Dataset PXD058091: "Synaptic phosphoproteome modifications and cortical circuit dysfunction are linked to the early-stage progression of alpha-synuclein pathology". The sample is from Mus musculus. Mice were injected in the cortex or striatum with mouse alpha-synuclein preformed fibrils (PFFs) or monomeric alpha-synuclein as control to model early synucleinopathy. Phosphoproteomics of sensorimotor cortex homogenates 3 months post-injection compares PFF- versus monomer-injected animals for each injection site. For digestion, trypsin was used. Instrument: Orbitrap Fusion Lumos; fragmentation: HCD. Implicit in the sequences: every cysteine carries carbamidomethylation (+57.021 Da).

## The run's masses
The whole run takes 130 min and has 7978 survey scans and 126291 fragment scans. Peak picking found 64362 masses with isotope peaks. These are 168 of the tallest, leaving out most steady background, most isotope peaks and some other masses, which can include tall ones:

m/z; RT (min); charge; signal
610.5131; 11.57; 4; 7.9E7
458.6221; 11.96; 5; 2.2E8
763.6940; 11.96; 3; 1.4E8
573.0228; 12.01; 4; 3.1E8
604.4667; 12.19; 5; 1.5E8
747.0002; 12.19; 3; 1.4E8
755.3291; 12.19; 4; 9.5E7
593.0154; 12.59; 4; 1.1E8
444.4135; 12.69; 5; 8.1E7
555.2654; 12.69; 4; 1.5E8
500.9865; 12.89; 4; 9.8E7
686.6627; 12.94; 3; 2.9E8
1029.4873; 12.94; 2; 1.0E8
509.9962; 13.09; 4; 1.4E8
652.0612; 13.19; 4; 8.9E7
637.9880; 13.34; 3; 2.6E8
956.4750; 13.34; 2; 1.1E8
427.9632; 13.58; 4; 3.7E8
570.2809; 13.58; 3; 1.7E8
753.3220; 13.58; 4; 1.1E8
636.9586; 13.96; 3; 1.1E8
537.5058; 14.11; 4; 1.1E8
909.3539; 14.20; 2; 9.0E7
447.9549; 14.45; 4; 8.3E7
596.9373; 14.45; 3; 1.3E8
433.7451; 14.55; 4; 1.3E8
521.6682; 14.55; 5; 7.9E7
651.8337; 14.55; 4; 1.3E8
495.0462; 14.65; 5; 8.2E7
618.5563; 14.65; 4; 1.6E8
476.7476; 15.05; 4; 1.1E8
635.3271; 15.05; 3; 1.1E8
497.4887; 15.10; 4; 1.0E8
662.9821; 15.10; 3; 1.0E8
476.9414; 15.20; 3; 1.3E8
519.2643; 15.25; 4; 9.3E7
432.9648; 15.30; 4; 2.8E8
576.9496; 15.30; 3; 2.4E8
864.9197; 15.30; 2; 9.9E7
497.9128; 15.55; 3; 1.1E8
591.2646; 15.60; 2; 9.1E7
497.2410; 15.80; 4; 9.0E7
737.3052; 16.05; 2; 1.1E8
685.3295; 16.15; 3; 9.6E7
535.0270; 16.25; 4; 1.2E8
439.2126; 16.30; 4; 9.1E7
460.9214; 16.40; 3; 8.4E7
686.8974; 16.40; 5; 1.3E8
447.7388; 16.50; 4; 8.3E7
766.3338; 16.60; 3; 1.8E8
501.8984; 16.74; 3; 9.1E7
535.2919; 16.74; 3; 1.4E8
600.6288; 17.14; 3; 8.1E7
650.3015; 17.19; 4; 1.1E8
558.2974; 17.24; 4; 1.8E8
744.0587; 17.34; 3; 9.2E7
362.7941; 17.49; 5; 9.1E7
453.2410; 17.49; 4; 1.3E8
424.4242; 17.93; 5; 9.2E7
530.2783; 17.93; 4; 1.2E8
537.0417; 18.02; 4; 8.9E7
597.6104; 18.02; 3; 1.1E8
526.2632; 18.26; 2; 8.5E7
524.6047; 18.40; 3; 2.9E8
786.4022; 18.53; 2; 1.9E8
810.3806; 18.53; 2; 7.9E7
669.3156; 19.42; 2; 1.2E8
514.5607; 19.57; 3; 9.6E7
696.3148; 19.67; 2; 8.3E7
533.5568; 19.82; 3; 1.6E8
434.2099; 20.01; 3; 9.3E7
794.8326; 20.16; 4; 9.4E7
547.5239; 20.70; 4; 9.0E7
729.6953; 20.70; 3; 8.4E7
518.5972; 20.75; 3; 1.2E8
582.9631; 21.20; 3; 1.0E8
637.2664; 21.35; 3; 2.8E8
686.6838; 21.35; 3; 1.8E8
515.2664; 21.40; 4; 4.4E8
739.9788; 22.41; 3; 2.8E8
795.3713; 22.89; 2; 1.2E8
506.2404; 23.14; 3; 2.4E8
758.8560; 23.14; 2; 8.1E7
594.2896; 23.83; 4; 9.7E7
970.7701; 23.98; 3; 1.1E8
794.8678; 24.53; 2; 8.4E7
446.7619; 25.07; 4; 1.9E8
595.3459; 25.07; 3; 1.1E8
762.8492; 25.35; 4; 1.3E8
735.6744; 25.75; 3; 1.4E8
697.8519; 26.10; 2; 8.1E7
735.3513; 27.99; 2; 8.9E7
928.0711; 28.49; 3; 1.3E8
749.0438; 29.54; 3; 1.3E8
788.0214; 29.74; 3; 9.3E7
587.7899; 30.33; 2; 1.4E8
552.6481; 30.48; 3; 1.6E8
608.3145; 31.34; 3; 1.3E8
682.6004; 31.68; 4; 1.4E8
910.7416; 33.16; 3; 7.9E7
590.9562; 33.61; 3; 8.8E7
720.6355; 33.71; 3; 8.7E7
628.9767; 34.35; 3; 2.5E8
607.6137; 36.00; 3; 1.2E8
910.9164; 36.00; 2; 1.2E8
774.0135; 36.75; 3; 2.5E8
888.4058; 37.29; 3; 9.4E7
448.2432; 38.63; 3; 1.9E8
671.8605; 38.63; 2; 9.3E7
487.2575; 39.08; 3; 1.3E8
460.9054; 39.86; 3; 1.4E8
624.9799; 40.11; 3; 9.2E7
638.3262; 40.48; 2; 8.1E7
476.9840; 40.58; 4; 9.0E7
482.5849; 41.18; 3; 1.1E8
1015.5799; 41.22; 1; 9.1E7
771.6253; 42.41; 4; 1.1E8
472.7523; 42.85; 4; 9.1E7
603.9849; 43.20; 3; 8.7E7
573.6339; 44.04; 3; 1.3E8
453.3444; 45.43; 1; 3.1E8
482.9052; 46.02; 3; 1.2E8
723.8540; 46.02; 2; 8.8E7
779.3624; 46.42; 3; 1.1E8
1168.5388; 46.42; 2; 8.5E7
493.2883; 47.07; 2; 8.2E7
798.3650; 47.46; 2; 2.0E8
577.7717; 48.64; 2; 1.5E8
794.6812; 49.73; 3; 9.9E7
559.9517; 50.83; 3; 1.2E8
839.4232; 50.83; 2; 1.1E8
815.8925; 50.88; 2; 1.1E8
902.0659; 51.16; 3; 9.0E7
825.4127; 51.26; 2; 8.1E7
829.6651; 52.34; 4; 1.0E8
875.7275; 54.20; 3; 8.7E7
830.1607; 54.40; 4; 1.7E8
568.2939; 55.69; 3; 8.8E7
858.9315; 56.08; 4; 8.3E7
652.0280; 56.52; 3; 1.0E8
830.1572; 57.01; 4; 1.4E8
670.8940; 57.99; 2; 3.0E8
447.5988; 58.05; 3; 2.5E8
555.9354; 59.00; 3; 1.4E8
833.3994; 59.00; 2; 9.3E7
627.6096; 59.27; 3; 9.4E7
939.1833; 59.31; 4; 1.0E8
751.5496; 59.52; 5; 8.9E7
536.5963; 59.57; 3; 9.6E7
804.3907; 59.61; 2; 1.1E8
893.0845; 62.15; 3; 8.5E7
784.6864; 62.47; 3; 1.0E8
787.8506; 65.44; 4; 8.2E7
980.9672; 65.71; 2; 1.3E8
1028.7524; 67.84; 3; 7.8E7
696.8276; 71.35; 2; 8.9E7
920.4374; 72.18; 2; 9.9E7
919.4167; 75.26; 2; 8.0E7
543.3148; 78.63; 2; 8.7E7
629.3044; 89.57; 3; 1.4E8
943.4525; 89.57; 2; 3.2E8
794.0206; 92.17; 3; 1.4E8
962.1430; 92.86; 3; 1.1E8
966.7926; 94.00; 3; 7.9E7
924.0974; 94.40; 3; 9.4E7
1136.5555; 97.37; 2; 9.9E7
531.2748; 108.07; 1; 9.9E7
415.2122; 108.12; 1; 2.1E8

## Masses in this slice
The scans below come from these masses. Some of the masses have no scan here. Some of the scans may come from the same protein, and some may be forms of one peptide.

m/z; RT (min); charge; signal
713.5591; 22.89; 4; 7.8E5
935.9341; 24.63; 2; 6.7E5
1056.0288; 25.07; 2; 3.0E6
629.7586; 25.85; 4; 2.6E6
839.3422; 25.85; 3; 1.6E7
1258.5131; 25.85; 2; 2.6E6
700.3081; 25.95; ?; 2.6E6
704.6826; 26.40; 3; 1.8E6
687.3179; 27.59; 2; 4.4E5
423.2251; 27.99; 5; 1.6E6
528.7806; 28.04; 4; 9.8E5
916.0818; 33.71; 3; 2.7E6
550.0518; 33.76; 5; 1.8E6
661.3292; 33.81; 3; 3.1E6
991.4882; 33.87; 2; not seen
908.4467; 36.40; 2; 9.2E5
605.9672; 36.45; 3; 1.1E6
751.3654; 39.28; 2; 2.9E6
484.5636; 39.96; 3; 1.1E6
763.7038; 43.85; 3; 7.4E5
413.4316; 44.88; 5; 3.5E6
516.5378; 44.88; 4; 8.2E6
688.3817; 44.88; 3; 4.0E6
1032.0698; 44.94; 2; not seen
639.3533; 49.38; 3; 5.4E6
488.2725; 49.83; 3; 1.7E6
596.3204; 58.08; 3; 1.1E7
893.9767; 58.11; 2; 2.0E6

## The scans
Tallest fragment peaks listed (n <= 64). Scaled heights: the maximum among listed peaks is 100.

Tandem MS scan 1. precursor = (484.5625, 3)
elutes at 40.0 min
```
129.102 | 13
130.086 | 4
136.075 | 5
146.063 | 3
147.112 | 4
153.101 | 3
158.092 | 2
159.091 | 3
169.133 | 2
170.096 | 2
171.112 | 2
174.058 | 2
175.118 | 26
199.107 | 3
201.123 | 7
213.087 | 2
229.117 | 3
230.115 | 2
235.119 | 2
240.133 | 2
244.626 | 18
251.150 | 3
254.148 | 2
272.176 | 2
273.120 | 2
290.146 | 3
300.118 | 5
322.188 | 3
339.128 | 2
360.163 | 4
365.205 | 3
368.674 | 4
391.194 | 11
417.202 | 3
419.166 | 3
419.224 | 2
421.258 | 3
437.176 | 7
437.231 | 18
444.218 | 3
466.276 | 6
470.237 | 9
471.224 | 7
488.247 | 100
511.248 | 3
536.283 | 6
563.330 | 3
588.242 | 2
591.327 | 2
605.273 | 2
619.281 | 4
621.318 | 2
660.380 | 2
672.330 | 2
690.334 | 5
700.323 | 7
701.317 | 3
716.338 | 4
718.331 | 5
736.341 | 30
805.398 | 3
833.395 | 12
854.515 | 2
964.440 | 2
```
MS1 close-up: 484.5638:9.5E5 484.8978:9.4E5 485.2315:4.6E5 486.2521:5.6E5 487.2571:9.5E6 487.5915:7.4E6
Ion assignments: y(1)-NH3 at 158.092, imm W at 159.091, internal PT-CO at 171.112, y(1) at 175.118, internal PT at 199.107, internal DP at 213.087, internal HP at 235.119, y(4)^2 at 244.626, internal LH at 251.150, a(2) at 272.176, y(2)-NH3 at 273.120, y(2) at 290.146, internal PSD at 300.118, b(6)^2 at 368.674, y(3) at 391.194, b(7)^2 at 417.202, b(3)-H2O at 419.224, internal HPSD at 437.176, b(3) at 437.231, y(4)-H2O at 470.237, y(4)-NH3 at 471.224, y(4) at 488.247, y(5) at 619.281, b(5) at 621.318, y(6) at 716.338, b(6)-H2O at 718.331, b(6) at 736.341, a(7) at 805.398, b(7) at 833.395, b(8) at 964.440
Best match: WLHPSDPMPTDR
Estimated confidence: near certain, 99%
From: Neural cell adhesion molecule L1 (L1cam, P11627)

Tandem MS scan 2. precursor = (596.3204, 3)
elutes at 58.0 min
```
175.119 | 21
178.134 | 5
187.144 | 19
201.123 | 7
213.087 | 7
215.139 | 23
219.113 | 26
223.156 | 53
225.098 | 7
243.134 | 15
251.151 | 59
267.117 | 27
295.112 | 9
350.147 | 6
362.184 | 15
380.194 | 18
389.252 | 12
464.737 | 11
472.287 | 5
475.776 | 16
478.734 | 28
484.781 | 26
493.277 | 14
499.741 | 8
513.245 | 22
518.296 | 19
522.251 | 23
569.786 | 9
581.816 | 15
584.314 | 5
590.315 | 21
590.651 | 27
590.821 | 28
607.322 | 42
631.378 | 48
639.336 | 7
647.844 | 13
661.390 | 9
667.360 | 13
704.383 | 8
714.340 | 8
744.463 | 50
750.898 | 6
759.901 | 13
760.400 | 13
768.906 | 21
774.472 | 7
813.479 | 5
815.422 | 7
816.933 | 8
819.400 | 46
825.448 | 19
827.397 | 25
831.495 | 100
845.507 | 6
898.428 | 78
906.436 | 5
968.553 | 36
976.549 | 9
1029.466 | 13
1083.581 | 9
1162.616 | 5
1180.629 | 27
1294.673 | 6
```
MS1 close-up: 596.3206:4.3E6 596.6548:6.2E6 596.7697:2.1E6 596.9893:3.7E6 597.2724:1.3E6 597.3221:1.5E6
Ion assignments: y(1) at 175.119, internal SI at 201.123, internal PD at 213.087, a(2) at 223.156, internal HS at 225.098, internal LE at 243.134, b(2) at 251.151, internal PDH at 350.147, b(3)-H2O at 362.184, b(3) at 380.194, y(3) at 389.252, y(8)-H2O^2 at 475.776, b(8)^2 at 478.734, y(8)^2 at 484.781, b(4) at 493.277, b(9)-H2O^2 at 513.245, y(4) at 518.296, b(9)^2 at 522.251, b(10)-H2O^2 at 569.786, y(10)-H2O^2 at 581.816, precursor-H2O^3 at 590.315, precursor-NH3^3 at 590.651, y(10)^2 at 590.821, b(5) at 607.322, y(5) at 631.378, y(11)-NH3^2 at 639.336, y(11)^2 at 647.844, y(6) at 744.463, y(13)-H2O^2 at 759.901, y(13)-NH3^2 at 760.400, y(13)^2 at 768.906, y(7)-H2O at 813.479, y(14)-NH3^2 at 816.933, b(7) at 819.400, y(14)^2 at 825.448, y(7) at 831.495, y(8) at 968.553, y(9) at 1083.581, y(10)-H2O at 1162.616, y(10) at 1180.629, y(11) at 1294.673
Best match: HLEINPDHSIIETLR
Estimated confidence: near certain, 99%
From: Heat shock protein HSP 90-alpha (Hsp90aa1, P07901)
Probably co-isolated: TLMALGSVAVTK, 2+, precursor 595.84. Ions: b(2) at 215.139, y(7) at 661.390, y(8) at 774.472, y(9) at 845.507, y(10) at 976.549

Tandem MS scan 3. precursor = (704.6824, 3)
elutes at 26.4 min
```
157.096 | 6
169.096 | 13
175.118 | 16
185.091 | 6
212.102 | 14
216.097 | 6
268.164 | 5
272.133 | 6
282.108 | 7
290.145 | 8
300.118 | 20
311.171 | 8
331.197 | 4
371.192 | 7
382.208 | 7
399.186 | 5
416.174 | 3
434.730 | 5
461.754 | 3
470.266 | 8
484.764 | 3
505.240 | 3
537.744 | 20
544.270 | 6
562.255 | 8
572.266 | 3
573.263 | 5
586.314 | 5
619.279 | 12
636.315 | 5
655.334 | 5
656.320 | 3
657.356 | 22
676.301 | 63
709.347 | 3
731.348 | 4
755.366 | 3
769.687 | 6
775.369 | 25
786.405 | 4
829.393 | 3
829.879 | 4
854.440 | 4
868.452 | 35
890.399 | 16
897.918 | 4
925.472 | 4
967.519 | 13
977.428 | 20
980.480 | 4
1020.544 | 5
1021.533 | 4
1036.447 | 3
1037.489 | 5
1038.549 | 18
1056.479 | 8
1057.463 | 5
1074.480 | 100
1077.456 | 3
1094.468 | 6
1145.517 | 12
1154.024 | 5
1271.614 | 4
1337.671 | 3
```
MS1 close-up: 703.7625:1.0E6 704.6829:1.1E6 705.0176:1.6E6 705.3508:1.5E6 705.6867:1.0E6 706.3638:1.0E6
Ion assignments: internal VG at 157.096, internal AP at 169.096, y(1) at 175.118, internal PS at 185.091, internal PN at 212.102, y(4)-NH3^2 at 216.097, internal VAP at 268.164, y(2)-H2O at 272.133, internal PSD-H2O at 282.108, y(2) at 290.145, internal PSD at 300.118, internal PNV at 311.171, internal APNV at 382.208, internal PSDV at 399.186, b(9)^2 at 434.730, y(5) at 505.240, y(12)^2 at 537.744, y(6) at 562.255, y(13)^2 at 573.263, b(6) at 586.314, y(7) at 619.279, b(7) at 657.356, y(8) at 676.301, y(9) at 775.369, b(9) at 868.452, y(10) at 890.399, b(10) at 967.519, y(11) at 977.428, b(11)-H2O at 1020.544, b(11)-NH3 at 1021.533, b(11) at 1038.549, y(12)-H2O at 1056.479, y(12)-NH3 at 1057.463, y(12) at 1074.480, y(13) at 1145.517, b(14) at 1337.671
Best match: IKTDGAAPNVAPSDVGGGGGTN[+0.9840]R
Estimated confidence: near certain, 98%
From: Contactin-1 (Cntn1, P12960)

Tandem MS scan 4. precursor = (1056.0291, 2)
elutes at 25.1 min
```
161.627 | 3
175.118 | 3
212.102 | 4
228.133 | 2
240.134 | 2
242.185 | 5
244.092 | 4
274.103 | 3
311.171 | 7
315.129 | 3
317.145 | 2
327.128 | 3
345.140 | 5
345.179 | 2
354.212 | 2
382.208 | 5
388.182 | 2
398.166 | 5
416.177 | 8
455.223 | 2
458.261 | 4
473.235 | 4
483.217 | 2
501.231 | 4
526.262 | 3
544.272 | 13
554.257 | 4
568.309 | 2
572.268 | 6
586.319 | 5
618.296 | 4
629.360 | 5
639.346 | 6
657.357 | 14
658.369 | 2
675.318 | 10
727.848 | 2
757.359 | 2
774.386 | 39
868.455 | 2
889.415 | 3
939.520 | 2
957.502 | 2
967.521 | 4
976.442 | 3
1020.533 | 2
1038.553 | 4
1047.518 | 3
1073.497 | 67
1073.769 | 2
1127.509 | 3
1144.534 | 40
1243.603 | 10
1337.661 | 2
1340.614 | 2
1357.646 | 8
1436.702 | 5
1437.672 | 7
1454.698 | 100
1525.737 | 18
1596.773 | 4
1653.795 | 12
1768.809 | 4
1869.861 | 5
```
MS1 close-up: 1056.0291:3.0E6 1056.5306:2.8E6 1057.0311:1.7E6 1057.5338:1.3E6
Relative to scan 3, the neutral mass is about 0.98 Da lighter. The peaks in common include that scan's b(6), b(7), b(9), b(10), b(11), b(14) and y(1). Moved by the same mass: scan 3's y(7) to 618.296, y(8) to 675.318, y(9) to 774.386, y(10) to 889.415, y(11) to 976.442.
Ion assignments: y(1) at 175.118, internal PN at 212.102, internal AAP at 240.134, b(2) at 242.185, internal DGA at 244.092, internal TDG at 274.103, internal PNV at 311.171, internal DGAA at 315.129, internal TDGA at 345.140, internal KTD at 345.179, internal APNV at 382.208, b(4) at 458.261, b(12)^2 at 568.309, b(6) at 586.319, y(7) at 618.296, a(7) at 629.360, b(7)-H2O at 639.346, b(7) at 657.357, y(8) at 675.318, y(16)^2 at 727.848, y(9)-NH3 at 757.359, y(9) at 774.386, b(9) at 868.455, y(10) at 889.415, a(10) at 939.520, b(10) at 967.521, y(11) at 976.442, b(11) at 1038.553, precursor-NH3^2 at 1047.518, y(12) at 1073.497, y(13)-NH3 at 1127.509, y(13) at 1144.534, y(14) at 1243.603, b(14) at 1337.661, y(15)-NH3 at 1340.614, y(15) at 1357.646, y(16)-NH3 at 1437.672, y(16) at 1454.698, y(17) at 1525.737, y(18) at 1596.773, y(19) at 1653.795, y(20) at 1768.809, y(21) at 1869.861
Best match: IKTDGAAPNVAPSDVGGGGGTNR
Estimated confidence: near certain, 99%
From: Contactin-1 (Cntn1, P12960)

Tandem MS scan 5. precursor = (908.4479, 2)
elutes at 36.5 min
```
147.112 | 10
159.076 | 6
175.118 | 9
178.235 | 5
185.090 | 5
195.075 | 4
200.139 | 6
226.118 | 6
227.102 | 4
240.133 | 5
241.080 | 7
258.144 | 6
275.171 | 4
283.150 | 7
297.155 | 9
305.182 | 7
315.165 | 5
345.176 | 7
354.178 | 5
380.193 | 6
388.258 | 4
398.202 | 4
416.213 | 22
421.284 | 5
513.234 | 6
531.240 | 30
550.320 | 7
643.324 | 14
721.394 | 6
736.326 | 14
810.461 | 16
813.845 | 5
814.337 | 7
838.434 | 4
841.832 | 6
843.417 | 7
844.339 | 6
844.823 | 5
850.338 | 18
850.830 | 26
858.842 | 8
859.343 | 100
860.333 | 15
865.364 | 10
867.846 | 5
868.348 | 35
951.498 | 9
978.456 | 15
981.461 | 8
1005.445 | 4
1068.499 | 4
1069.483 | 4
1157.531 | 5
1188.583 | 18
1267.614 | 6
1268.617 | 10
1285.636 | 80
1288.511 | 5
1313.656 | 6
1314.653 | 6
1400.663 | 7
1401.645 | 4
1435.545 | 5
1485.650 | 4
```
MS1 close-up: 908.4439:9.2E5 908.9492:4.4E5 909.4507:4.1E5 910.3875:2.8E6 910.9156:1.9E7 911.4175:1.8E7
Ion assignments: y(1) at 147.112, a(2) at 159.076, y(2)-H2O at 200.139, b(3)-H2O at 297.155, y(3) at 305.182, b(3) at 315.165, internal KTD at 345.176, b(4)-H2O at 398.202, b(4) at 416.213, b(5)-H2O at 513.234, b(5) at 531.240, internal PPIIE at 550.320, y(12)^2 at 643.324, y(7) at 736.326, b(8) at 838.434, y(8) at 865.364, b(9) at 951.498, y(9) at 978.456, y(11) at 1188.583, y(12)-H2O at 1267.614, y(12)-NH3 at 1268.617, y(12) at 1285.636, y(13) at 1400.663
Best match: DAKTDPPIIEGNMESAK
Estimated confidence: near certain, 99%
From: Contactin-1 (Cntn1, P12960)

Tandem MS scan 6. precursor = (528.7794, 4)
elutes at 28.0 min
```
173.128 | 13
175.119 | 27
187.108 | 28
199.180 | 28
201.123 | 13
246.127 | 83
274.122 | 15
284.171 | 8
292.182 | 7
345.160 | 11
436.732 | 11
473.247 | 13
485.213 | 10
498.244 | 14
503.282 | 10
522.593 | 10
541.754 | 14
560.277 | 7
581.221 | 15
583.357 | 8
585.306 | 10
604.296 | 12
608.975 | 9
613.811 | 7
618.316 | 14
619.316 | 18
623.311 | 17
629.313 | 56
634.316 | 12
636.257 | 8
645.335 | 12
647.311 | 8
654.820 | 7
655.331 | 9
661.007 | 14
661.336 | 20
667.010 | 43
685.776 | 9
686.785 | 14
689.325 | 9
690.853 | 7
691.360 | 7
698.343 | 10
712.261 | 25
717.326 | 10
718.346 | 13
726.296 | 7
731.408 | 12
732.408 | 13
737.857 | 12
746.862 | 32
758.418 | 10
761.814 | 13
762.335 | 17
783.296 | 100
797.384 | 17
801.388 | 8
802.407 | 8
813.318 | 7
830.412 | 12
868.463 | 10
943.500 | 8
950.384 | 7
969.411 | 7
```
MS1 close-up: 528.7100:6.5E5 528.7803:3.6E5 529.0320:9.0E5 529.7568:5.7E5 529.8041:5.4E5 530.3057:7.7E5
Ion assignments: a(2) at 199.180, y(2) at 284.171, y(10)^2 at 585.306, y(5) at 619.316, y(16)^3 at 629.313, y(17)^3 at 667.010, b(12)^2 at 690.853, b(12)^2 iso1 at 691.360, y(6) at 732.408, b(6) at 758.418, b(8) at 943.500
Best match: ILYRPDGQHDGKLFSTHK
Estimated confidence: very likely, 90%
From: Contactin-1 (Cntn1, P12960)

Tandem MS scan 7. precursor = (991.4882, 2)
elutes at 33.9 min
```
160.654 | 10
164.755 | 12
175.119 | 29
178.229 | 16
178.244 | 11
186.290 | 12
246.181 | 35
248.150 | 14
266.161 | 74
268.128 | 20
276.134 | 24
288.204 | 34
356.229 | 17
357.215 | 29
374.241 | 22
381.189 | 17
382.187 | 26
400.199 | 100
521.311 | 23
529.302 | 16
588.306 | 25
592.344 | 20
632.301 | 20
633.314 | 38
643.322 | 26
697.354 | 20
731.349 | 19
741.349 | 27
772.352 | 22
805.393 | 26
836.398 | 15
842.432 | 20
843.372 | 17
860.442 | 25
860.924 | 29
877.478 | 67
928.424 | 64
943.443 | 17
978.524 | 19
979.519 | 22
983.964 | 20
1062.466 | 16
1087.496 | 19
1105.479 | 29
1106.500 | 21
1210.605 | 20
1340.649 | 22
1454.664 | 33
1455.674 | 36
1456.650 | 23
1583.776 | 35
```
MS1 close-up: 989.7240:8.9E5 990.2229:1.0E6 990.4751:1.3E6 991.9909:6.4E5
Ion assignments: y(2) at 246.181, y(3)-H2O at 356.229, y(3)-NH3 at 357.215, y(3) at 374.241, internal HKD at 381.189, b(3)-H2O at 382.187, b(3) at 400.199, y(4) at 521.311, y(5) at 592.344, internal PSTAFQ at 632.301, b(5) at 643.322, b(13)^2 at 731.349, b(6) at 772.352, y(8)-NH3 at 860.442, y(8) at 877.478, y(9) at 978.524, b(9)-H2O at 1087.496, b(9) at 1105.479, y(11) at 1210.605, y(13) at 1454.664, y(13) iso1 at 1455.674
Best match: YVHKDETMTPSTAFQVK
Estimated confidence: near certain, 99%
From: Contactin-1 (Cntn1, P12960)

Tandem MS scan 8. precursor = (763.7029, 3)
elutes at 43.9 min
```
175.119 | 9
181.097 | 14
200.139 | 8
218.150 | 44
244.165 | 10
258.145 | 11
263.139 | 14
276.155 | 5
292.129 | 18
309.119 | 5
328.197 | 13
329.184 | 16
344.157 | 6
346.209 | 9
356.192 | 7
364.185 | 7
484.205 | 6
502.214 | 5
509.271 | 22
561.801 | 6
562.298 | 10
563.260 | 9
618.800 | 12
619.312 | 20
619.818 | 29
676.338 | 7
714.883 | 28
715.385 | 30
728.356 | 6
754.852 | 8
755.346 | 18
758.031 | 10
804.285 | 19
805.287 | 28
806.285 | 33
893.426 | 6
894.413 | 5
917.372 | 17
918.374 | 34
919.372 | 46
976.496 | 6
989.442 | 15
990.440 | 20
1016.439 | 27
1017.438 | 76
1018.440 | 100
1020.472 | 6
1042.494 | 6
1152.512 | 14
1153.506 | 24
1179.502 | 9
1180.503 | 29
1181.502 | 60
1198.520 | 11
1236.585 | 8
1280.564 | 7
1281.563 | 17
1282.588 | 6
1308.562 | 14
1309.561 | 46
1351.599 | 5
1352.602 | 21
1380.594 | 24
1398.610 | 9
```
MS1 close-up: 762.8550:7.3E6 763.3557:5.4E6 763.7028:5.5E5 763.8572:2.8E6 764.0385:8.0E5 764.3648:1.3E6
Ion assignments: y(2)-H2O at 258.145, y(2) at 276.155, b(3) at 344.157, b(5)-NH3 at 563.260, y(11)^2 at 618.800, b(6)-NH3 at 676.338, y(13)^2 at 755.346, precursor-NH3^3 at 758.031, y(11) at 1236.585
Best match: QSQVHLSWSPAEDHNSPIEK
Estimated confidence: toss-up, 60%
Other possibilities: anything else - toss-up, 40%
From: Neural cell adhesion molecule L1 (L1cam, P11627), if the peptide is right

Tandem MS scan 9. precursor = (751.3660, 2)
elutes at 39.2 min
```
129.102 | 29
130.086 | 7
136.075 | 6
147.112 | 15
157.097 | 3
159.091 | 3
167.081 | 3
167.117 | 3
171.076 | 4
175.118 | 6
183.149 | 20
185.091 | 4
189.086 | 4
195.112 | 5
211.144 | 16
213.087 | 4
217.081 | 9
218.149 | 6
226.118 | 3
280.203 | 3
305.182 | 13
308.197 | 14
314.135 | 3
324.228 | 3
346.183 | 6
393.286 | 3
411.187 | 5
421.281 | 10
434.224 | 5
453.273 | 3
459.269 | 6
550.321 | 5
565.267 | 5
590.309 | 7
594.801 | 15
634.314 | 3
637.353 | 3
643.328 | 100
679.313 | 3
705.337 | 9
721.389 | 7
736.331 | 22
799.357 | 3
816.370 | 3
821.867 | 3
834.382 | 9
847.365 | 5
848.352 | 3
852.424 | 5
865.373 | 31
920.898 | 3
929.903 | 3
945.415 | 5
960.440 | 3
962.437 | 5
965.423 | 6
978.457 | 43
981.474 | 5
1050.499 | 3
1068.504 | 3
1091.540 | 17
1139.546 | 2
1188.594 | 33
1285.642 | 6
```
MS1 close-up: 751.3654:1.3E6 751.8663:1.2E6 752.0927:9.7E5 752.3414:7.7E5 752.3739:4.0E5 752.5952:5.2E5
Against scan 5, this peptide measures about 314.16 Da lighter. The peaks in common include scan 5's y(1), y(3), y(7), y(8), y(9), y(11), y(12) and y(12)^2. Moved by the same mass: scan 5's b(5) to 217.081 (b(2) here).
Ion assignments: y(1)-H2O at 129.102, y(1)-NH3 at 130.086, y(1) at 147.112, internal PP-CO at 167.117, internal PI-CO at 183.149, internal DP-CO at 185.091, a(2) at 189.086, internal PP at 195.112, internal PI at 211.144, internal DP at 213.087, b(2) at 217.081, y(2) at 218.149, y(3) at 305.182, internal PPI at 308.197, b(3) at 314.135, internal PII at 324.228, b(4) at 411.187, internal PPII at 421.281, y(4) at 434.224, internal PIIE at 453.273, internal PPIIE at 550.321, y(5) at 565.267, y(11)^2 at 594.801, y(12)-H2O^2 at 634.314, b(6) at 637.353, y(12)^2 at 643.328, y(6) at 679.313, y(7) at 736.331, y(8)-H2O at 847.365, y(8)-NH3 at 848.352, y(8) at 865.373, y(9)-H2O at 960.440, y(9) at 978.457, b(10)-H2O at 1050.499, b(10) at 1068.504, y(10) at 1091.540, y(11) at 1188.594, y(12) at 1285.642
Best match: TDPPIIEGNMESAK
Estimated confidence: near certain, 99%
From: Contactin-1 (Cntn1, P12960)

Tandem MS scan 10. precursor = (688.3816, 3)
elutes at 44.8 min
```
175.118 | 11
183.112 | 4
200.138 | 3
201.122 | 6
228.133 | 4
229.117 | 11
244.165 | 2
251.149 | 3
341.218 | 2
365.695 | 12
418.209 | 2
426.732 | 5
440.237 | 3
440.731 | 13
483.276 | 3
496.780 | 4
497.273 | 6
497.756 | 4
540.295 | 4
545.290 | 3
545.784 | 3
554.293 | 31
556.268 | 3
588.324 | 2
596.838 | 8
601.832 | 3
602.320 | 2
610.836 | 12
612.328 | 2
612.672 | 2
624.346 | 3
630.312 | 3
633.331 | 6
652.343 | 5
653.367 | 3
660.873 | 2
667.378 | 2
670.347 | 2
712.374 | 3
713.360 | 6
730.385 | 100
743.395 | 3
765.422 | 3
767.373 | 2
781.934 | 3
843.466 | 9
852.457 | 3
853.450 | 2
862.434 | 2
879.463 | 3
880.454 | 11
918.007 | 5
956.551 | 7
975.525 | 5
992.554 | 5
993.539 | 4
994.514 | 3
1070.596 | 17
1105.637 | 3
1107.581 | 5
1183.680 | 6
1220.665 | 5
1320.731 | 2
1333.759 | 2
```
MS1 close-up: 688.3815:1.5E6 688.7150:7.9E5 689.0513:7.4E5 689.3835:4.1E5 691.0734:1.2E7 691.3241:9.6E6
Ion assignments: y(1) at 175.118, internal IN-CO at 200.138, a(2) at 201.122, internal IN at 228.133, b(2) at 229.117, internal LH at 251.149, internal INL at 341.218, y(6)^2 at 365.695, y(3) at 418.209, b(8)^2 at 440.731, b(9)^2 at 497.273, b(10)-H2O^2 at 545.290, b(10)-NH3^2 at 545.784, b(10)^2 at 554.293, b(11)-H2O^2 at 601.832, b(11)-NH3^2 at 602.320, b(11)^2 at 610.836, b(6) at 630.312, y(5) at 633.331, y(11)^2 at 660.873, b(12)^2 at 667.378, y(6)-H2O at 712.374, y(6)-NH3 at 713.360, y(6) at 730.385, b(7) at 743.395, y(13)^2 at 781.934, y(7) at 843.466, a(8) at 852.457, b(8)-H2O at 862.434, b(8) at 880.454, y(16)^2 at 918.007, y(8) at 956.551, y(17)^2 at 975.525, b(9) at 993.539, y(9) at 1070.596, b(10) at 1107.581, y(10) at 1183.680, b(11) at 1220.665, y(11) at 1320.731, b(12) at 1333.759
Best match: LDSGKELHINLIPSKQDR
Estimated confidence: near certain, 99%
From: Heat shock protein HSP 90-alpha (Hsp90aa1, P07901)

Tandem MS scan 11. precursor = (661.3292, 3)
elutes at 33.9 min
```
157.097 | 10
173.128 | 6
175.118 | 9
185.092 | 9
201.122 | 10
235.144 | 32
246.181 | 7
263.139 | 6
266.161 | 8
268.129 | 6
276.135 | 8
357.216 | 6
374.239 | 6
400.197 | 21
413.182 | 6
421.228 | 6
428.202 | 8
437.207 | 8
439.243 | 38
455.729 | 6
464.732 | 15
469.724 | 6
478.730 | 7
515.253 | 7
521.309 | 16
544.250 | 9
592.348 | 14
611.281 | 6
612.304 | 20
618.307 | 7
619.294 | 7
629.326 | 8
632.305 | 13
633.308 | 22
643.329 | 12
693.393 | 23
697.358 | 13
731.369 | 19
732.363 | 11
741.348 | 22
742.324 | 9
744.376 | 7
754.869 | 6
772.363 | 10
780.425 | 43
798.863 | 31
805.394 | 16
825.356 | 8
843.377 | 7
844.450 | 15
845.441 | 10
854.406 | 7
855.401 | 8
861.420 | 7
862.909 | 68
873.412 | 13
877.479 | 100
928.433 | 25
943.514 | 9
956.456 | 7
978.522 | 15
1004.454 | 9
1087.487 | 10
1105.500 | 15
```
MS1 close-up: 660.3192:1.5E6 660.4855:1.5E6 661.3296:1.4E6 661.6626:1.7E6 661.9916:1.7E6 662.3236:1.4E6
The same neutral mass as scan 7, in a different charge state and at about the same time. Recurring here: scan 7's b(6), b(9), y(2), y(3), y(4), y(5), y(8) and y(9).
Ion assignments: internal PS-CO at 157.097, internal PS at 185.092, a(2) at 235.144, y(2) at 246.181, b(2) at 263.139, internal HK at 266.161, internal FQ at 276.135, y(3)-NH3 at 357.216, y(3) at 374.239, b(3) at 400.197, b(7)-H2O^2 at 428.202, b(7)^2 at 437.207, y(8)^2 at 439.243, y(4) at 521.309, b(9)-H2O^2 at 544.250, y(5) at 592.348, internal PSTAFQ at 632.305, y(6) at 693.393, b(6) at 772.363, y(7) at 780.425, b(7)-H2O at 855.401, b(7) at 873.412, y(8) at 877.479, y(9) at 978.522, b(8) at 1004.454, b(9)-H2O at 1087.487, b(9) at 1105.500
Best match: YVHKDETMTPSTAFQVK
Estimated confidence: near certain, 99%
From: Contactin-1 (Cntn1, P12960)

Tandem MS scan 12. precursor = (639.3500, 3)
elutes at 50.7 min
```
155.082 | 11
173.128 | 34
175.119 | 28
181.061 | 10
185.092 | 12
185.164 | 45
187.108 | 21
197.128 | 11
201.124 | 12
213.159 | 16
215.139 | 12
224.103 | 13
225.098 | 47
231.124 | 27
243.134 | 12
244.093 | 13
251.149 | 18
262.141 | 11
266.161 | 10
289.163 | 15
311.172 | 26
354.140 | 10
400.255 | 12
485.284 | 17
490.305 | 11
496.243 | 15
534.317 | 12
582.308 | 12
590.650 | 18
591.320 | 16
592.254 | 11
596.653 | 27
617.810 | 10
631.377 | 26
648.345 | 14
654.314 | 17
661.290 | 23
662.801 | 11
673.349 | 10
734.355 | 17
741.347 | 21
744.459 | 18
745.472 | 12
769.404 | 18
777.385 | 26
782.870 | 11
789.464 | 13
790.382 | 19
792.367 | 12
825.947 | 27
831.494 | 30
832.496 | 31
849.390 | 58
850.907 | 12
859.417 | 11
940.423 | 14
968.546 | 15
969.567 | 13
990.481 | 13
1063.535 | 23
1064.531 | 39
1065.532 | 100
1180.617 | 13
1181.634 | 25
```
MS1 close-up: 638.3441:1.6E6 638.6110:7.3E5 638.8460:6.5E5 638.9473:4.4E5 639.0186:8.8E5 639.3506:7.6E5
Ion assignments: y(1) at 175.119, b(2) at 266.161, y(10)-NH3^2 at 582.308, y(5) at 631.377, y(11)^2 at 648.345, y(6) at 744.459, y(13)^2 at 769.404, y(14)^2 at 825.947, y(7) at 831.494, y(7) iso1 at 832.496, y(8) at 968.546, y(10) at 1180.617
Best match: KHLEIN[+0.9840]PDHSIIETLR
Estimated confidence: toss-up, 40%
Other possibilities: KHLEINPDHSIIETLR picked at isotope +1 - toss-up, 40%; anything else - long shot, 20%
A deamidated peptide is hard to tell from a heavier isotope of the unmodified one.
From: Heat shock protein HSP 90-alpha (Hsp90aa1, P07901), if the peptide is right

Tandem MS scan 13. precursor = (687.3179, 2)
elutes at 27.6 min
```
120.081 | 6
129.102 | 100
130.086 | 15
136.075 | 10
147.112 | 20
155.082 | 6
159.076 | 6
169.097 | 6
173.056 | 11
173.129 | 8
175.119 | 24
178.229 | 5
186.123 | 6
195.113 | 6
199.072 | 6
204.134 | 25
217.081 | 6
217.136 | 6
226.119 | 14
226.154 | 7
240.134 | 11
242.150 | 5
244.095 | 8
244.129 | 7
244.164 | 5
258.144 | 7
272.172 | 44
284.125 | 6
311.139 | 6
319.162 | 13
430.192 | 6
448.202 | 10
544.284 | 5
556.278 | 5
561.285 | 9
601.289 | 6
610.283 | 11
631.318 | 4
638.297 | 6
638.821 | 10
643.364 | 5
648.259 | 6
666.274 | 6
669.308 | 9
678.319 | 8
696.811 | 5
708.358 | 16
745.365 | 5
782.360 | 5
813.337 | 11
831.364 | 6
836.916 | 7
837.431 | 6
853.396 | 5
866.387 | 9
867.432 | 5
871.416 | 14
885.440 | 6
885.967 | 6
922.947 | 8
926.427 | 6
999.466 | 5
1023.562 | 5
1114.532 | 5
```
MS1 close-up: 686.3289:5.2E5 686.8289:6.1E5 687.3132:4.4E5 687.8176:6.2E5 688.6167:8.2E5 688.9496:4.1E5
Ion assignments: imm F at 120.081, y(1)-H2O at 129.102, y(1)-NH3 at 130.086, imm Y at 136.075, y(1) at 147.112, b(2) at 173.056, y(2)-H2O at 186.123, y(2) at 204.134, y(3) at 319.162, y(4)-H2O at 430.192, y(4) at 448.202, y(5) at 561.285, y(10)^2 at 601.289, b(6)-H2O at 648.259, b(6) at 666.274, precursor-H2O^2 at 678.319, y(6) at 708.358, b(7) at 813.337, y(7)-H2O at 853.396, y(7) at 871.416, b(8) at 926.427, y(9) at 1114.532
Best match: GDSDKYFIEDGK
Estimated confidence: near certain, 99%
From: Neural cell adhesion molecule L1 (L1cam, P11627)

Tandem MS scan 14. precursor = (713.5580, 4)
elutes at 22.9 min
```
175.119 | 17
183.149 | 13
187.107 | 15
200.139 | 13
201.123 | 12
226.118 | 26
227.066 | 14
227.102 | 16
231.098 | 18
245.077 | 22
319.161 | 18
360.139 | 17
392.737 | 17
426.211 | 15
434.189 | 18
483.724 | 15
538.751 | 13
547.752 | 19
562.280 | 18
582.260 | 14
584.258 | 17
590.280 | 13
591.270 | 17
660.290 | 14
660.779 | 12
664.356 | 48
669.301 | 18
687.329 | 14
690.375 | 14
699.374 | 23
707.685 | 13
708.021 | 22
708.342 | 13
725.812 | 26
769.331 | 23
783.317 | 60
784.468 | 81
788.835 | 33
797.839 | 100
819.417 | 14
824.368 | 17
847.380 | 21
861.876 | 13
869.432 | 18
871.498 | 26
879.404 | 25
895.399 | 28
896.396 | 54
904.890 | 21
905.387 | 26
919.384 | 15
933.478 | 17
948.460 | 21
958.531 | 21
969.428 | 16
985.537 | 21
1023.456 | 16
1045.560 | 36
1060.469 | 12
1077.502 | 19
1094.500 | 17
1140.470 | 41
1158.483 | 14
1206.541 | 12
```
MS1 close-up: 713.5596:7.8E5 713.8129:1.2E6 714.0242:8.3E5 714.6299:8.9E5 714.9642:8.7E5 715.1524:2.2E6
Ion assignments: y(3) at 319.161, y(4) at 434.189, y(5) at 562.280, internal PEIED at 584.258, y(6) at 690.375, y(12)^2 at 725.812, y(13)^2 at 769.331, b(7)-H2O at 783.317, y(14)-H2O^2 at 788.835, y(14)^2 at 797.839, y(7) at 819.417, y(15)^2 at 847.380, b(8)-H2O at 896.396, y(16)^2 at 904.890, y(16)^2 iso1 at 905.387, y(8) at 948.460, y(17)^2 at 969.428, y(9)-NH3 at 1060.469, y(9) at 1077.502, b(10)-H2O at 1140.470, b(10) at 1158.483, y(10) at 1206.541
Best match: ESDDKPEIEDVGSDEEEEEKKDGDK
Estimated confidence: near certain, 98%
From: Heat shock protein HSP 90-alpha (Hsp90aa1, P07901)

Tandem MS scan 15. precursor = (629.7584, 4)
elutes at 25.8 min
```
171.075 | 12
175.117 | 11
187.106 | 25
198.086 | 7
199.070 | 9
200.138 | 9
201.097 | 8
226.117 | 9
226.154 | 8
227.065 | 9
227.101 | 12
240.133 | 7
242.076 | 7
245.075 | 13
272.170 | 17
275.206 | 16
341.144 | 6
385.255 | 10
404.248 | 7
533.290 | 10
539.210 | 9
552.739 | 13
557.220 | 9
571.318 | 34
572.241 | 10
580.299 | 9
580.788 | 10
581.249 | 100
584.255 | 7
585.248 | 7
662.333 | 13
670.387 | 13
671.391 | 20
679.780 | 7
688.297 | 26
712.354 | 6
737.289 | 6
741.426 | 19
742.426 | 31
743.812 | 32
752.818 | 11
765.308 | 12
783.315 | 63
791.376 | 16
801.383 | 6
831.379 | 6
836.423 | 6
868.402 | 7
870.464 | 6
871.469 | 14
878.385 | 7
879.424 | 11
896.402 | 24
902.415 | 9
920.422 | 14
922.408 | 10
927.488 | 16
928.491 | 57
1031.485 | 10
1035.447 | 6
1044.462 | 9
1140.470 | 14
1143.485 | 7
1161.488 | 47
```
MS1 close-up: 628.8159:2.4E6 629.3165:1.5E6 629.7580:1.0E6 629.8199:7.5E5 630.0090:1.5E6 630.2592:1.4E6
Ion assignments: b(2)-H2O at 199.070, internal KP at 226.154, internal ED-H2O at 227.065, internal PE at 227.101, internal ED at 245.075, y(2) at 275.206, y(3) at 404.248, y(4) at 533.290, y(9)-H3PO4^2 at 552.739, b(5)-H2O at 557.220, y(10)-H3PO4^2 at 581.249, internal PEIED at 584.255, y(5) at 662.333, y(11)^2 at 679.780, y(12)-H3PO4^2 at 688.297, y(12)^2 at 737.289, y(13)-H3PO4^2 at 752.818, b(7)-H2O at 783.315, y(6) at 791.376, b(8)-H2O at 896.402, y(7)-H2O at 902.415, y(7) at 920.422, y(16)-H3PO4^2 at 922.408, y(8) at 1035.447, b(10)-H2O at 1140.470, y(10)-H3PO4 at 1161.488
Best match: ESDDKPEIEDVGS[+79.9663]DEEEEEKK
Estimated confidence: near certain, 99%
From: Heat shock protein HSP 90-alpha (Hsp90aa1, P07901)
Probably co-isolated: GGSQGEAVGELPR, 2+, precursor 628.82. Ions: y(1) at 175.117, y(2) at 272.170, y(3) at 385.255, y(5) at 571.318, y(6) at 670.387, y(7) at 741.426, y(8) at 870.464, y(9) at 927.488

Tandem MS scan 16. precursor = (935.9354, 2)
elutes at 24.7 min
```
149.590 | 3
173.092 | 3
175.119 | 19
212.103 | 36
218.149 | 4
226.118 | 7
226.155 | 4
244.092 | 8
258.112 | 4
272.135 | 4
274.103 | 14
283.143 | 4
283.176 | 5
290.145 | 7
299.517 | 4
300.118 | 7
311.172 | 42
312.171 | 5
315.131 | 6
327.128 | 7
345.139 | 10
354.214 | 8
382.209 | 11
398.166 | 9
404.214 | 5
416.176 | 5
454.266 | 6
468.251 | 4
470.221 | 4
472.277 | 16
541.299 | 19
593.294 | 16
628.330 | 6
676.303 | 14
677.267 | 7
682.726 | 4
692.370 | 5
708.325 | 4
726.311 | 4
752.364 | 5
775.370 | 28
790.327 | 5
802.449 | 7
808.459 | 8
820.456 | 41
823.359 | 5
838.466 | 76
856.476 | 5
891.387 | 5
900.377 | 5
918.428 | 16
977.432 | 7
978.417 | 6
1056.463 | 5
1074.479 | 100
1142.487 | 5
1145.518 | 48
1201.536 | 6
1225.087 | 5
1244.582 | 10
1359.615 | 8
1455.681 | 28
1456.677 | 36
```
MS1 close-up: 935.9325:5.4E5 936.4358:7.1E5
Against scan 3, the neutral mass is about 241.17 Da lighter. Shared peaks include that scan's y(1), y(2), y(8), y(9), y(11), y(12) and y(13). Moved by the same mass: scan 3's b(6) to 345.139 (b(4) here), b(7) to 416.176 (b(5) here).
Ion assignments: y(1) at 175.119, internal DGA at 244.092, y(2)-H2O at 272.135, b(3) at 274.103, y(2) at 290.145, internal PSD at 300.118, internal PNV at 311.172, internal DGAA at 315.131, b(4)-H2O at 327.128, b(4) at 345.139, internal APNV at 382.209, b(5)-H2O at 398.166, b(5) at 416.176, y(8) at 676.303, b(8)-H2O at 708.325, y(9) at 775.370, y(11) at 977.432, y(12)-H2O at 1056.463, y(12) at 1074.479, y(13) at 1145.518, y(14) at 1244.582, y(16) at 1455.681, y(16) iso1 at 1456.677
Best match: TDGAAPNVAPSDVGGGGGTN[+0.9840]R
Estimated confidence: very likely, 95%
From: Contactin-1 (Cntn1, P12960)

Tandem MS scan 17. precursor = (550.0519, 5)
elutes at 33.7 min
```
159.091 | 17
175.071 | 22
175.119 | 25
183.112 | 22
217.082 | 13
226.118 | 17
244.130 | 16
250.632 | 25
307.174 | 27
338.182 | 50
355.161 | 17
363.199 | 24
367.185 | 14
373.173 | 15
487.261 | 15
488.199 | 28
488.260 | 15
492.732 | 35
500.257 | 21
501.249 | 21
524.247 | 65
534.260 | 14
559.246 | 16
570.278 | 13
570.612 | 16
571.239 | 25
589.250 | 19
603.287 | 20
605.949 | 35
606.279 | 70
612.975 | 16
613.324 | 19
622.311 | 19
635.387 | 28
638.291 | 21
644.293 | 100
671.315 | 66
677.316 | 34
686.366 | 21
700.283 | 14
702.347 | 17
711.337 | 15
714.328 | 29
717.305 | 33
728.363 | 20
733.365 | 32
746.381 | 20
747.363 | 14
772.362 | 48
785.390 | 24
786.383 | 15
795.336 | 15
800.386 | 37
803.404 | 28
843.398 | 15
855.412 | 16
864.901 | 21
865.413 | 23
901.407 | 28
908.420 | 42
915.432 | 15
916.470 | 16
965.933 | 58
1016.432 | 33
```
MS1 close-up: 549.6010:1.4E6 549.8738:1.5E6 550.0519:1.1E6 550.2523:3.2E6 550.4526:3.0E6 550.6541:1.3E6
Ion assignments: y(1) at 175.119, internal DT at 217.082, b(2)-H2O at 226.118, b(2) at 244.130, y(2) at 338.182, b(3)-H2O at 355.161, b(3) at 373.173, b(4) at 488.199, y(4) at 524.247, b(5)-H2O at 571.239, b(5) at 589.250, y(15)^3 at 605.949, y(15)^3 iso1 at 606.279, y(10)^2 at 638.291, y(16)^3 at 644.293, y(5) at 671.315, y(17)^3 at 677.316, b(6)-NH3 at 700.283, b(6) at 717.305, y(6) at 772.362, y(13)^2 at 800.386, y(14)^2 at 864.901, y(7) at 901.407, y(15)^2 at 908.420, y(16)^2 at 965.933, y(8) at 1016.432
Best match: DKEDTQVDSEARPMKDETFGEYR
Estimated confidence: near certain, 99%
From: Neural cell adhesion molecule L1 (L1cam, P11627)

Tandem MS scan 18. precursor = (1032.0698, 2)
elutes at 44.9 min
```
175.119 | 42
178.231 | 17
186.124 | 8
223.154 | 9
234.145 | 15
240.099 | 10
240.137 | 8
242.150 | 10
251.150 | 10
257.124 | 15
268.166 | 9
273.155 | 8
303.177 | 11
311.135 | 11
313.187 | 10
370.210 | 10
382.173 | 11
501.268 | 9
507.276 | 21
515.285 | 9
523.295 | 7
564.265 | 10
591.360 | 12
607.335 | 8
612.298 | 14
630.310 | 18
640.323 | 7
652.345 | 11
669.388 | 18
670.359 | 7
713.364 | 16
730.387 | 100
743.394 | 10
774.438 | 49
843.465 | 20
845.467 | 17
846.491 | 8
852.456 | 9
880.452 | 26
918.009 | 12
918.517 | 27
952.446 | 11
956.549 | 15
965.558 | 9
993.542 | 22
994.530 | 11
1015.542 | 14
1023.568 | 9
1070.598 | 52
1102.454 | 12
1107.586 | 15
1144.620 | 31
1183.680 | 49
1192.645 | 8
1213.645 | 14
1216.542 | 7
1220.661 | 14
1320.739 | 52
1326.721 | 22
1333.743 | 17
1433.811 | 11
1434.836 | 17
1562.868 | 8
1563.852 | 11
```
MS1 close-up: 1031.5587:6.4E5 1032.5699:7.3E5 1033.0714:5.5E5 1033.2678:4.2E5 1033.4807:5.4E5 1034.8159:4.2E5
Same neutral mass as scan 10, at another charge and at about the same time. Shared peaks include scan 10's y(1), y(6), y(7), y(8), y(9), y(10), y(11) and y(16)^2.
Ion assignments: y(1) at 175.119, internal GK at 186.124, internal LH-CO at 223.154, internal LH at 251.150, internal SGK at 273.155, internal PSK at 313.187, b(5) at 501.268, b(6)-H2O at 612.298, b(6) at 630.310, y(6)-NH3 at 713.364, y(6) at 730.387, b(7) at 743.394, y(7) at 843.465, a(8) at 852.456, b(8) at 880.452, y(16)^2 at 918.009, y(8) at 956.549, b(9) at 993.542, y(9) at 1070.598, b(10) at 1107.586, y(10) at 1183.680, b(11) at 1220.661, y(11) at 1320.739, b(12) at 1333.743, y(12) at 1433.811, y(13) at 1562.868
Best match: LDSGKELHINLIPSKQDR
Estimated confidence: near certain, 99%
From: Heat shock protein HSP 90-alpha (Hsp90aa1, P07901)

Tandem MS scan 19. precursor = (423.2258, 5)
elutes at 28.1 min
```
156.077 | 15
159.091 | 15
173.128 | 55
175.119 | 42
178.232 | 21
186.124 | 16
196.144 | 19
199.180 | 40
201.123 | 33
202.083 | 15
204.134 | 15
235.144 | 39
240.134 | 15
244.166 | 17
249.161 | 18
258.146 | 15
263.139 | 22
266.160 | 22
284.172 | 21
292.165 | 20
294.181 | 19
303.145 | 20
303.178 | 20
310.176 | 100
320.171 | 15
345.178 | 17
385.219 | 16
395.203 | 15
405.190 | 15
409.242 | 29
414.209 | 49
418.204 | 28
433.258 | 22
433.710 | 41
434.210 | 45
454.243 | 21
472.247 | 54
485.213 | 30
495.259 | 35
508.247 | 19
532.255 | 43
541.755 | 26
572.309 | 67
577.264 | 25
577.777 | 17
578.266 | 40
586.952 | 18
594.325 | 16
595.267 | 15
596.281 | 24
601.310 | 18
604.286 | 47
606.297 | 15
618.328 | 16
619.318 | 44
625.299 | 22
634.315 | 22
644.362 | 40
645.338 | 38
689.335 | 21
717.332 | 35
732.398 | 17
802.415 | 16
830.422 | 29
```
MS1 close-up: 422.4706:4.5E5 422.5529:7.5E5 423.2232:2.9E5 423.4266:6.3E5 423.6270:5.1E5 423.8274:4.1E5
Same neutral mass as scan 6, at another charge and at about the same time. Recurring here: that scan's y(2), y(5) and y(6).
Ion assignments: a(2) at 199.180, y(2)-H2O at 266.160, y(2) at 284.172, y(3) at 385.219, b(11)^3 at 418.204, y(4)-H2O at 454.243, y(4) at 472.247, y(5)-H2O at 601.310, y(5) at 619.318, y(6) at 732.398
Best match: ILYRPDGQHDGKLFSTHK
Estimated confidence: very likely, 90%
From: Contactin-1 (Cntn1, P12960)

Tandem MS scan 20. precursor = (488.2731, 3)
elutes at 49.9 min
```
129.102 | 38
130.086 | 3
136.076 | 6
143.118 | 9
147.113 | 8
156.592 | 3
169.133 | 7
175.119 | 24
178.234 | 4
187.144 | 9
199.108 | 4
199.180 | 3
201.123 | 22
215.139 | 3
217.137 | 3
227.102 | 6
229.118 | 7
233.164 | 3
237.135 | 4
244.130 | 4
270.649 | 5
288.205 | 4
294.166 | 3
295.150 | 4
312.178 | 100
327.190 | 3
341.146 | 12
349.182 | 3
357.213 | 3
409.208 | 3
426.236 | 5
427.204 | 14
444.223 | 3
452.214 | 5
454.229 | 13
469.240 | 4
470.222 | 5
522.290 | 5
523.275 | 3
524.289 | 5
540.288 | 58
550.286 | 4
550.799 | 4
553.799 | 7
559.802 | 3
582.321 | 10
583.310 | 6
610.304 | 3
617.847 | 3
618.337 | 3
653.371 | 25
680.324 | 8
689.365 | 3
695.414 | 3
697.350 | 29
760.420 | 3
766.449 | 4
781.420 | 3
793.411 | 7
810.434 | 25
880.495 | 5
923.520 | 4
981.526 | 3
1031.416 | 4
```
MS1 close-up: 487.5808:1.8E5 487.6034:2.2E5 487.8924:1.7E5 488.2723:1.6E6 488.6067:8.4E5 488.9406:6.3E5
Ion assignments: y(2)^2 at 156.592, y(1) at 175.119, internal PE-CO at 199.108, a(2) at 201.123, internal PE at 227.102, b(2) at 229.118, y(4)^2 at 270.649, y(2)-H2O at 294.166, y(2)-NH3 at 295.150, y(2) at 312.178, y(5)^2 at 327.190, internal PEN at 341.146, b(6)^2 at 349.182, b(3) at 357.213, y(3) at 427.204, internal PENI at 454.229, internal KPEN at 469.240, y(4) at 540.288, y(9)^2 at 553.799, b(5) at 583.310, y(10)^2 at 617.847, y(5) at 653.371, b(6)-NH3 at 680.324, b(6) at 697.350, y(6) at 766.449, b(7)-NH3 at 793.411, b(7) at 810.434, y(7) at 880.495, b(8) at 923.520
Best match: DLKPENILLDHR
Estimated confidence: toss-up, 50%
Other possibilities: DLKPENLILDHR - toss-up, 50%
Mass alone cannot separate the I and L versions.
From: Sperm motility kinase X (Q8C0X8) (or a close relative)

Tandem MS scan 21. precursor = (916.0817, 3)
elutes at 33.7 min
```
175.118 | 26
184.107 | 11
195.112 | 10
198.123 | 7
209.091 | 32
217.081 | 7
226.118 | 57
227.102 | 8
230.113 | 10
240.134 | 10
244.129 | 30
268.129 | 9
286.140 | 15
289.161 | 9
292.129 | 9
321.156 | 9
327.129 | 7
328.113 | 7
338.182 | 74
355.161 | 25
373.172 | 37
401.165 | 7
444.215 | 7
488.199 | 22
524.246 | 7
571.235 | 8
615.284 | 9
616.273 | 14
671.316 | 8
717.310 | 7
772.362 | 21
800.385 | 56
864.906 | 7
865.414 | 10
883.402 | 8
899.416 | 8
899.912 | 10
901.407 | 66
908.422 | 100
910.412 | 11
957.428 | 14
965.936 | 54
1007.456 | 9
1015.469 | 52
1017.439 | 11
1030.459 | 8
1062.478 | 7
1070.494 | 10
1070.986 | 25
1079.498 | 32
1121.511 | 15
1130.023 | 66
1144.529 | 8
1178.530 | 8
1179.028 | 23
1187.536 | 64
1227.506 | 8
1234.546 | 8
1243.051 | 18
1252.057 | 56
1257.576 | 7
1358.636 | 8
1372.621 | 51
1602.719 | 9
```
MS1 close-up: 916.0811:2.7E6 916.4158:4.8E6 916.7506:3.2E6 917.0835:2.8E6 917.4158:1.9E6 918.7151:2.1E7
Same neutral mass as scan 17, in a different charge state and at about the same time. Shared peaks include that scan's y(4), y(5), y(6), y(7), y(13)^2, y(14)^2, y(15)^2 and y(16)^2.
Ion assignments: y(1) at 175.118, internal DT at 217.081, b(2)-H2O at 226.118, b(2)-NH3 at 227.102, internal TQ at 230.113, b(2) at 244.129, y(2)-NH3 at 321.156, y(2) at 338.182, b(3)-H2O at 355.161, b(3) at 373.172, b(4) at 488.199, y(4) at 524.246, b(5)-H2O at 571.235, y(5) at 671.316, b(6) at 717.310, y(6) at 772.362, y(13)^2 at 800.385, y(14)^2 at 864.906, y(14)^2 iso1 at 865.414, y(7)-H2O at 883.402, y(15)-H2O^2 at 899.416, y(15)-NH3^2 at 899.912, y(7) at 901.407, y(15)^2 at 908.422, precursor-NH3^3 at 910.412, y(16)-NH3^2 at 957.428, y(16)^2 at 965.936, y(17)^2 at 1015.469, y(18)-H2O^2 at 1070.494, y(18)-NH3^2 at 1070.986, y(18)^2 at 1079.498, y(19)-NH3^2 at 1121.511, y(19)^2 at 1130.023, y(9) at 1144.529, y(20)-H2O^2 at 1178.530, y(20)-NH3^2 at 1179.028, y(20)^2 at 1187.536, y(21)-H2O^2 at 1243.051, y(21)^2 at 1252.057, y(11) at 1372.621, b(14) at 1602.719
Best match: DKEDTQVDSEARPMKDETFGEYR
Estimated confidence: near certain, 99%
From: Neural cell adhesion molecule L1 (L1cam, P11627)

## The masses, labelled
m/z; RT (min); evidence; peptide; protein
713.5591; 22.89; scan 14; ESDDKPEIEDVGSDEEEEEKKDGDK; Hsp90aa1
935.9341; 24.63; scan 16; TDGAAPNVAPSDVGGGGGTN[+0.9840]R; Cntn1
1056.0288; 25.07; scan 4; IKTDGAAPNVAPSDVGGGGGTNR; Cntn1
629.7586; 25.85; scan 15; ESDDKPEIEDVGS[+79.9663]DEEEEEKK; Hsp90aa1
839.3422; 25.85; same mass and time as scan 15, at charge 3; ESDDKPEIEDVGS[+79.9663]DEEEEEKK; Hsp90aa1
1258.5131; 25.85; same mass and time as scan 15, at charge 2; ESDDKPEIEDVGS[+79.9663]DEEEEEKK; Hsp90aa1
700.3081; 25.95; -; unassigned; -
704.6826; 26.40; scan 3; IKTDGAAPNVAPSDVGGGGGTN[+0.9840]R; Cntn1
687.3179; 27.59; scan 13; GDSDKYFIEDGK; L1cam
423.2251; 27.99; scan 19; ILYRPDGQHDGKLFSTHK; Cntn1
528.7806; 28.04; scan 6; ILYRPDGQHDGKLFSTHK; Cntn1
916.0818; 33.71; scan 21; DKEDTQVDSEARPMKDETFGEYR; L1cam
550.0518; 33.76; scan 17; DKEDTQVDSEARPMKDETFGEYR; L1cam
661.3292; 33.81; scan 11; YVHKDETMTPSTAFQVK; Cntn1
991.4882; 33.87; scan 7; YVHKDETMTPSTAFQVK; Cntn1
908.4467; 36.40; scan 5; DAKTDPPIIEGNMESAK; Cntn1
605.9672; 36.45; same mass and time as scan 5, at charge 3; DAKTDPPIIEGNMESAK; Cntn1
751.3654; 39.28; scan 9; TDPPIIEGNMESAK; Cntn1
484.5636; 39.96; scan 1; WLHPSDPMPTDR; L1cam
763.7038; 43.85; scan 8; QSQVHLSWSPAEDHNSPIEK (uncertain); L1cam, if the peptide is right
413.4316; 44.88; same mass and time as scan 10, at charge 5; LDSGKELHINLIPSKQDR; Hsp90aa1
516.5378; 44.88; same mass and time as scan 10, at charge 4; LDSGKELHINLIPSKQDR; Hsp90aa1
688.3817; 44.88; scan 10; LDSGKELHINLIPSKQDR; Hsp90aa1
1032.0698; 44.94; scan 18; LDSGKELHINLIPSKQDR; Hsp90aa1
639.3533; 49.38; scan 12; KHLEIN[+0.9840]PDHSIIETLR (only a guess); Hsp90aa1, if the peptide is right
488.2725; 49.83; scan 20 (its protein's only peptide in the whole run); DLKPENILLDHR (I or L uncertain); Sperm motility kinase X (Q8C0X8) (or a close relative) (rests on one peptide)
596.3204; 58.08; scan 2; HLEINPDHSIIETLR; Hsp90aa1
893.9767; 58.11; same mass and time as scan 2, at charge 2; HLEINPDHSIIETLR; Hsp90aa1

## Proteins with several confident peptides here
- Scans 1, 13, 17 and 21: 3 peptides of Neural cell adhesion molecule L1 (L1cam, P11627). These scans cover residues 275-286, 563-574 and 1158-1180 of its 1260 residues. Scan 8 may belong here too.
- Scans 2, 10, 14, 15 and 18: 4 peptides of Heat shock protein HSP 90-alpha (Hsp90aa1, P07901). These scans cover residues 70-87, 251-275 and 634-648 of its 733 residues. Scan 12 may belong here too.
- Scans 3, 4, 5, 6, 7, 9, 11, 16 and 19: 6 peptides of Contactin-1 (Cntn1, P12960). These scans cover residues 653-669, 701-723, 769-785 and 944-961 of its 1020 residues.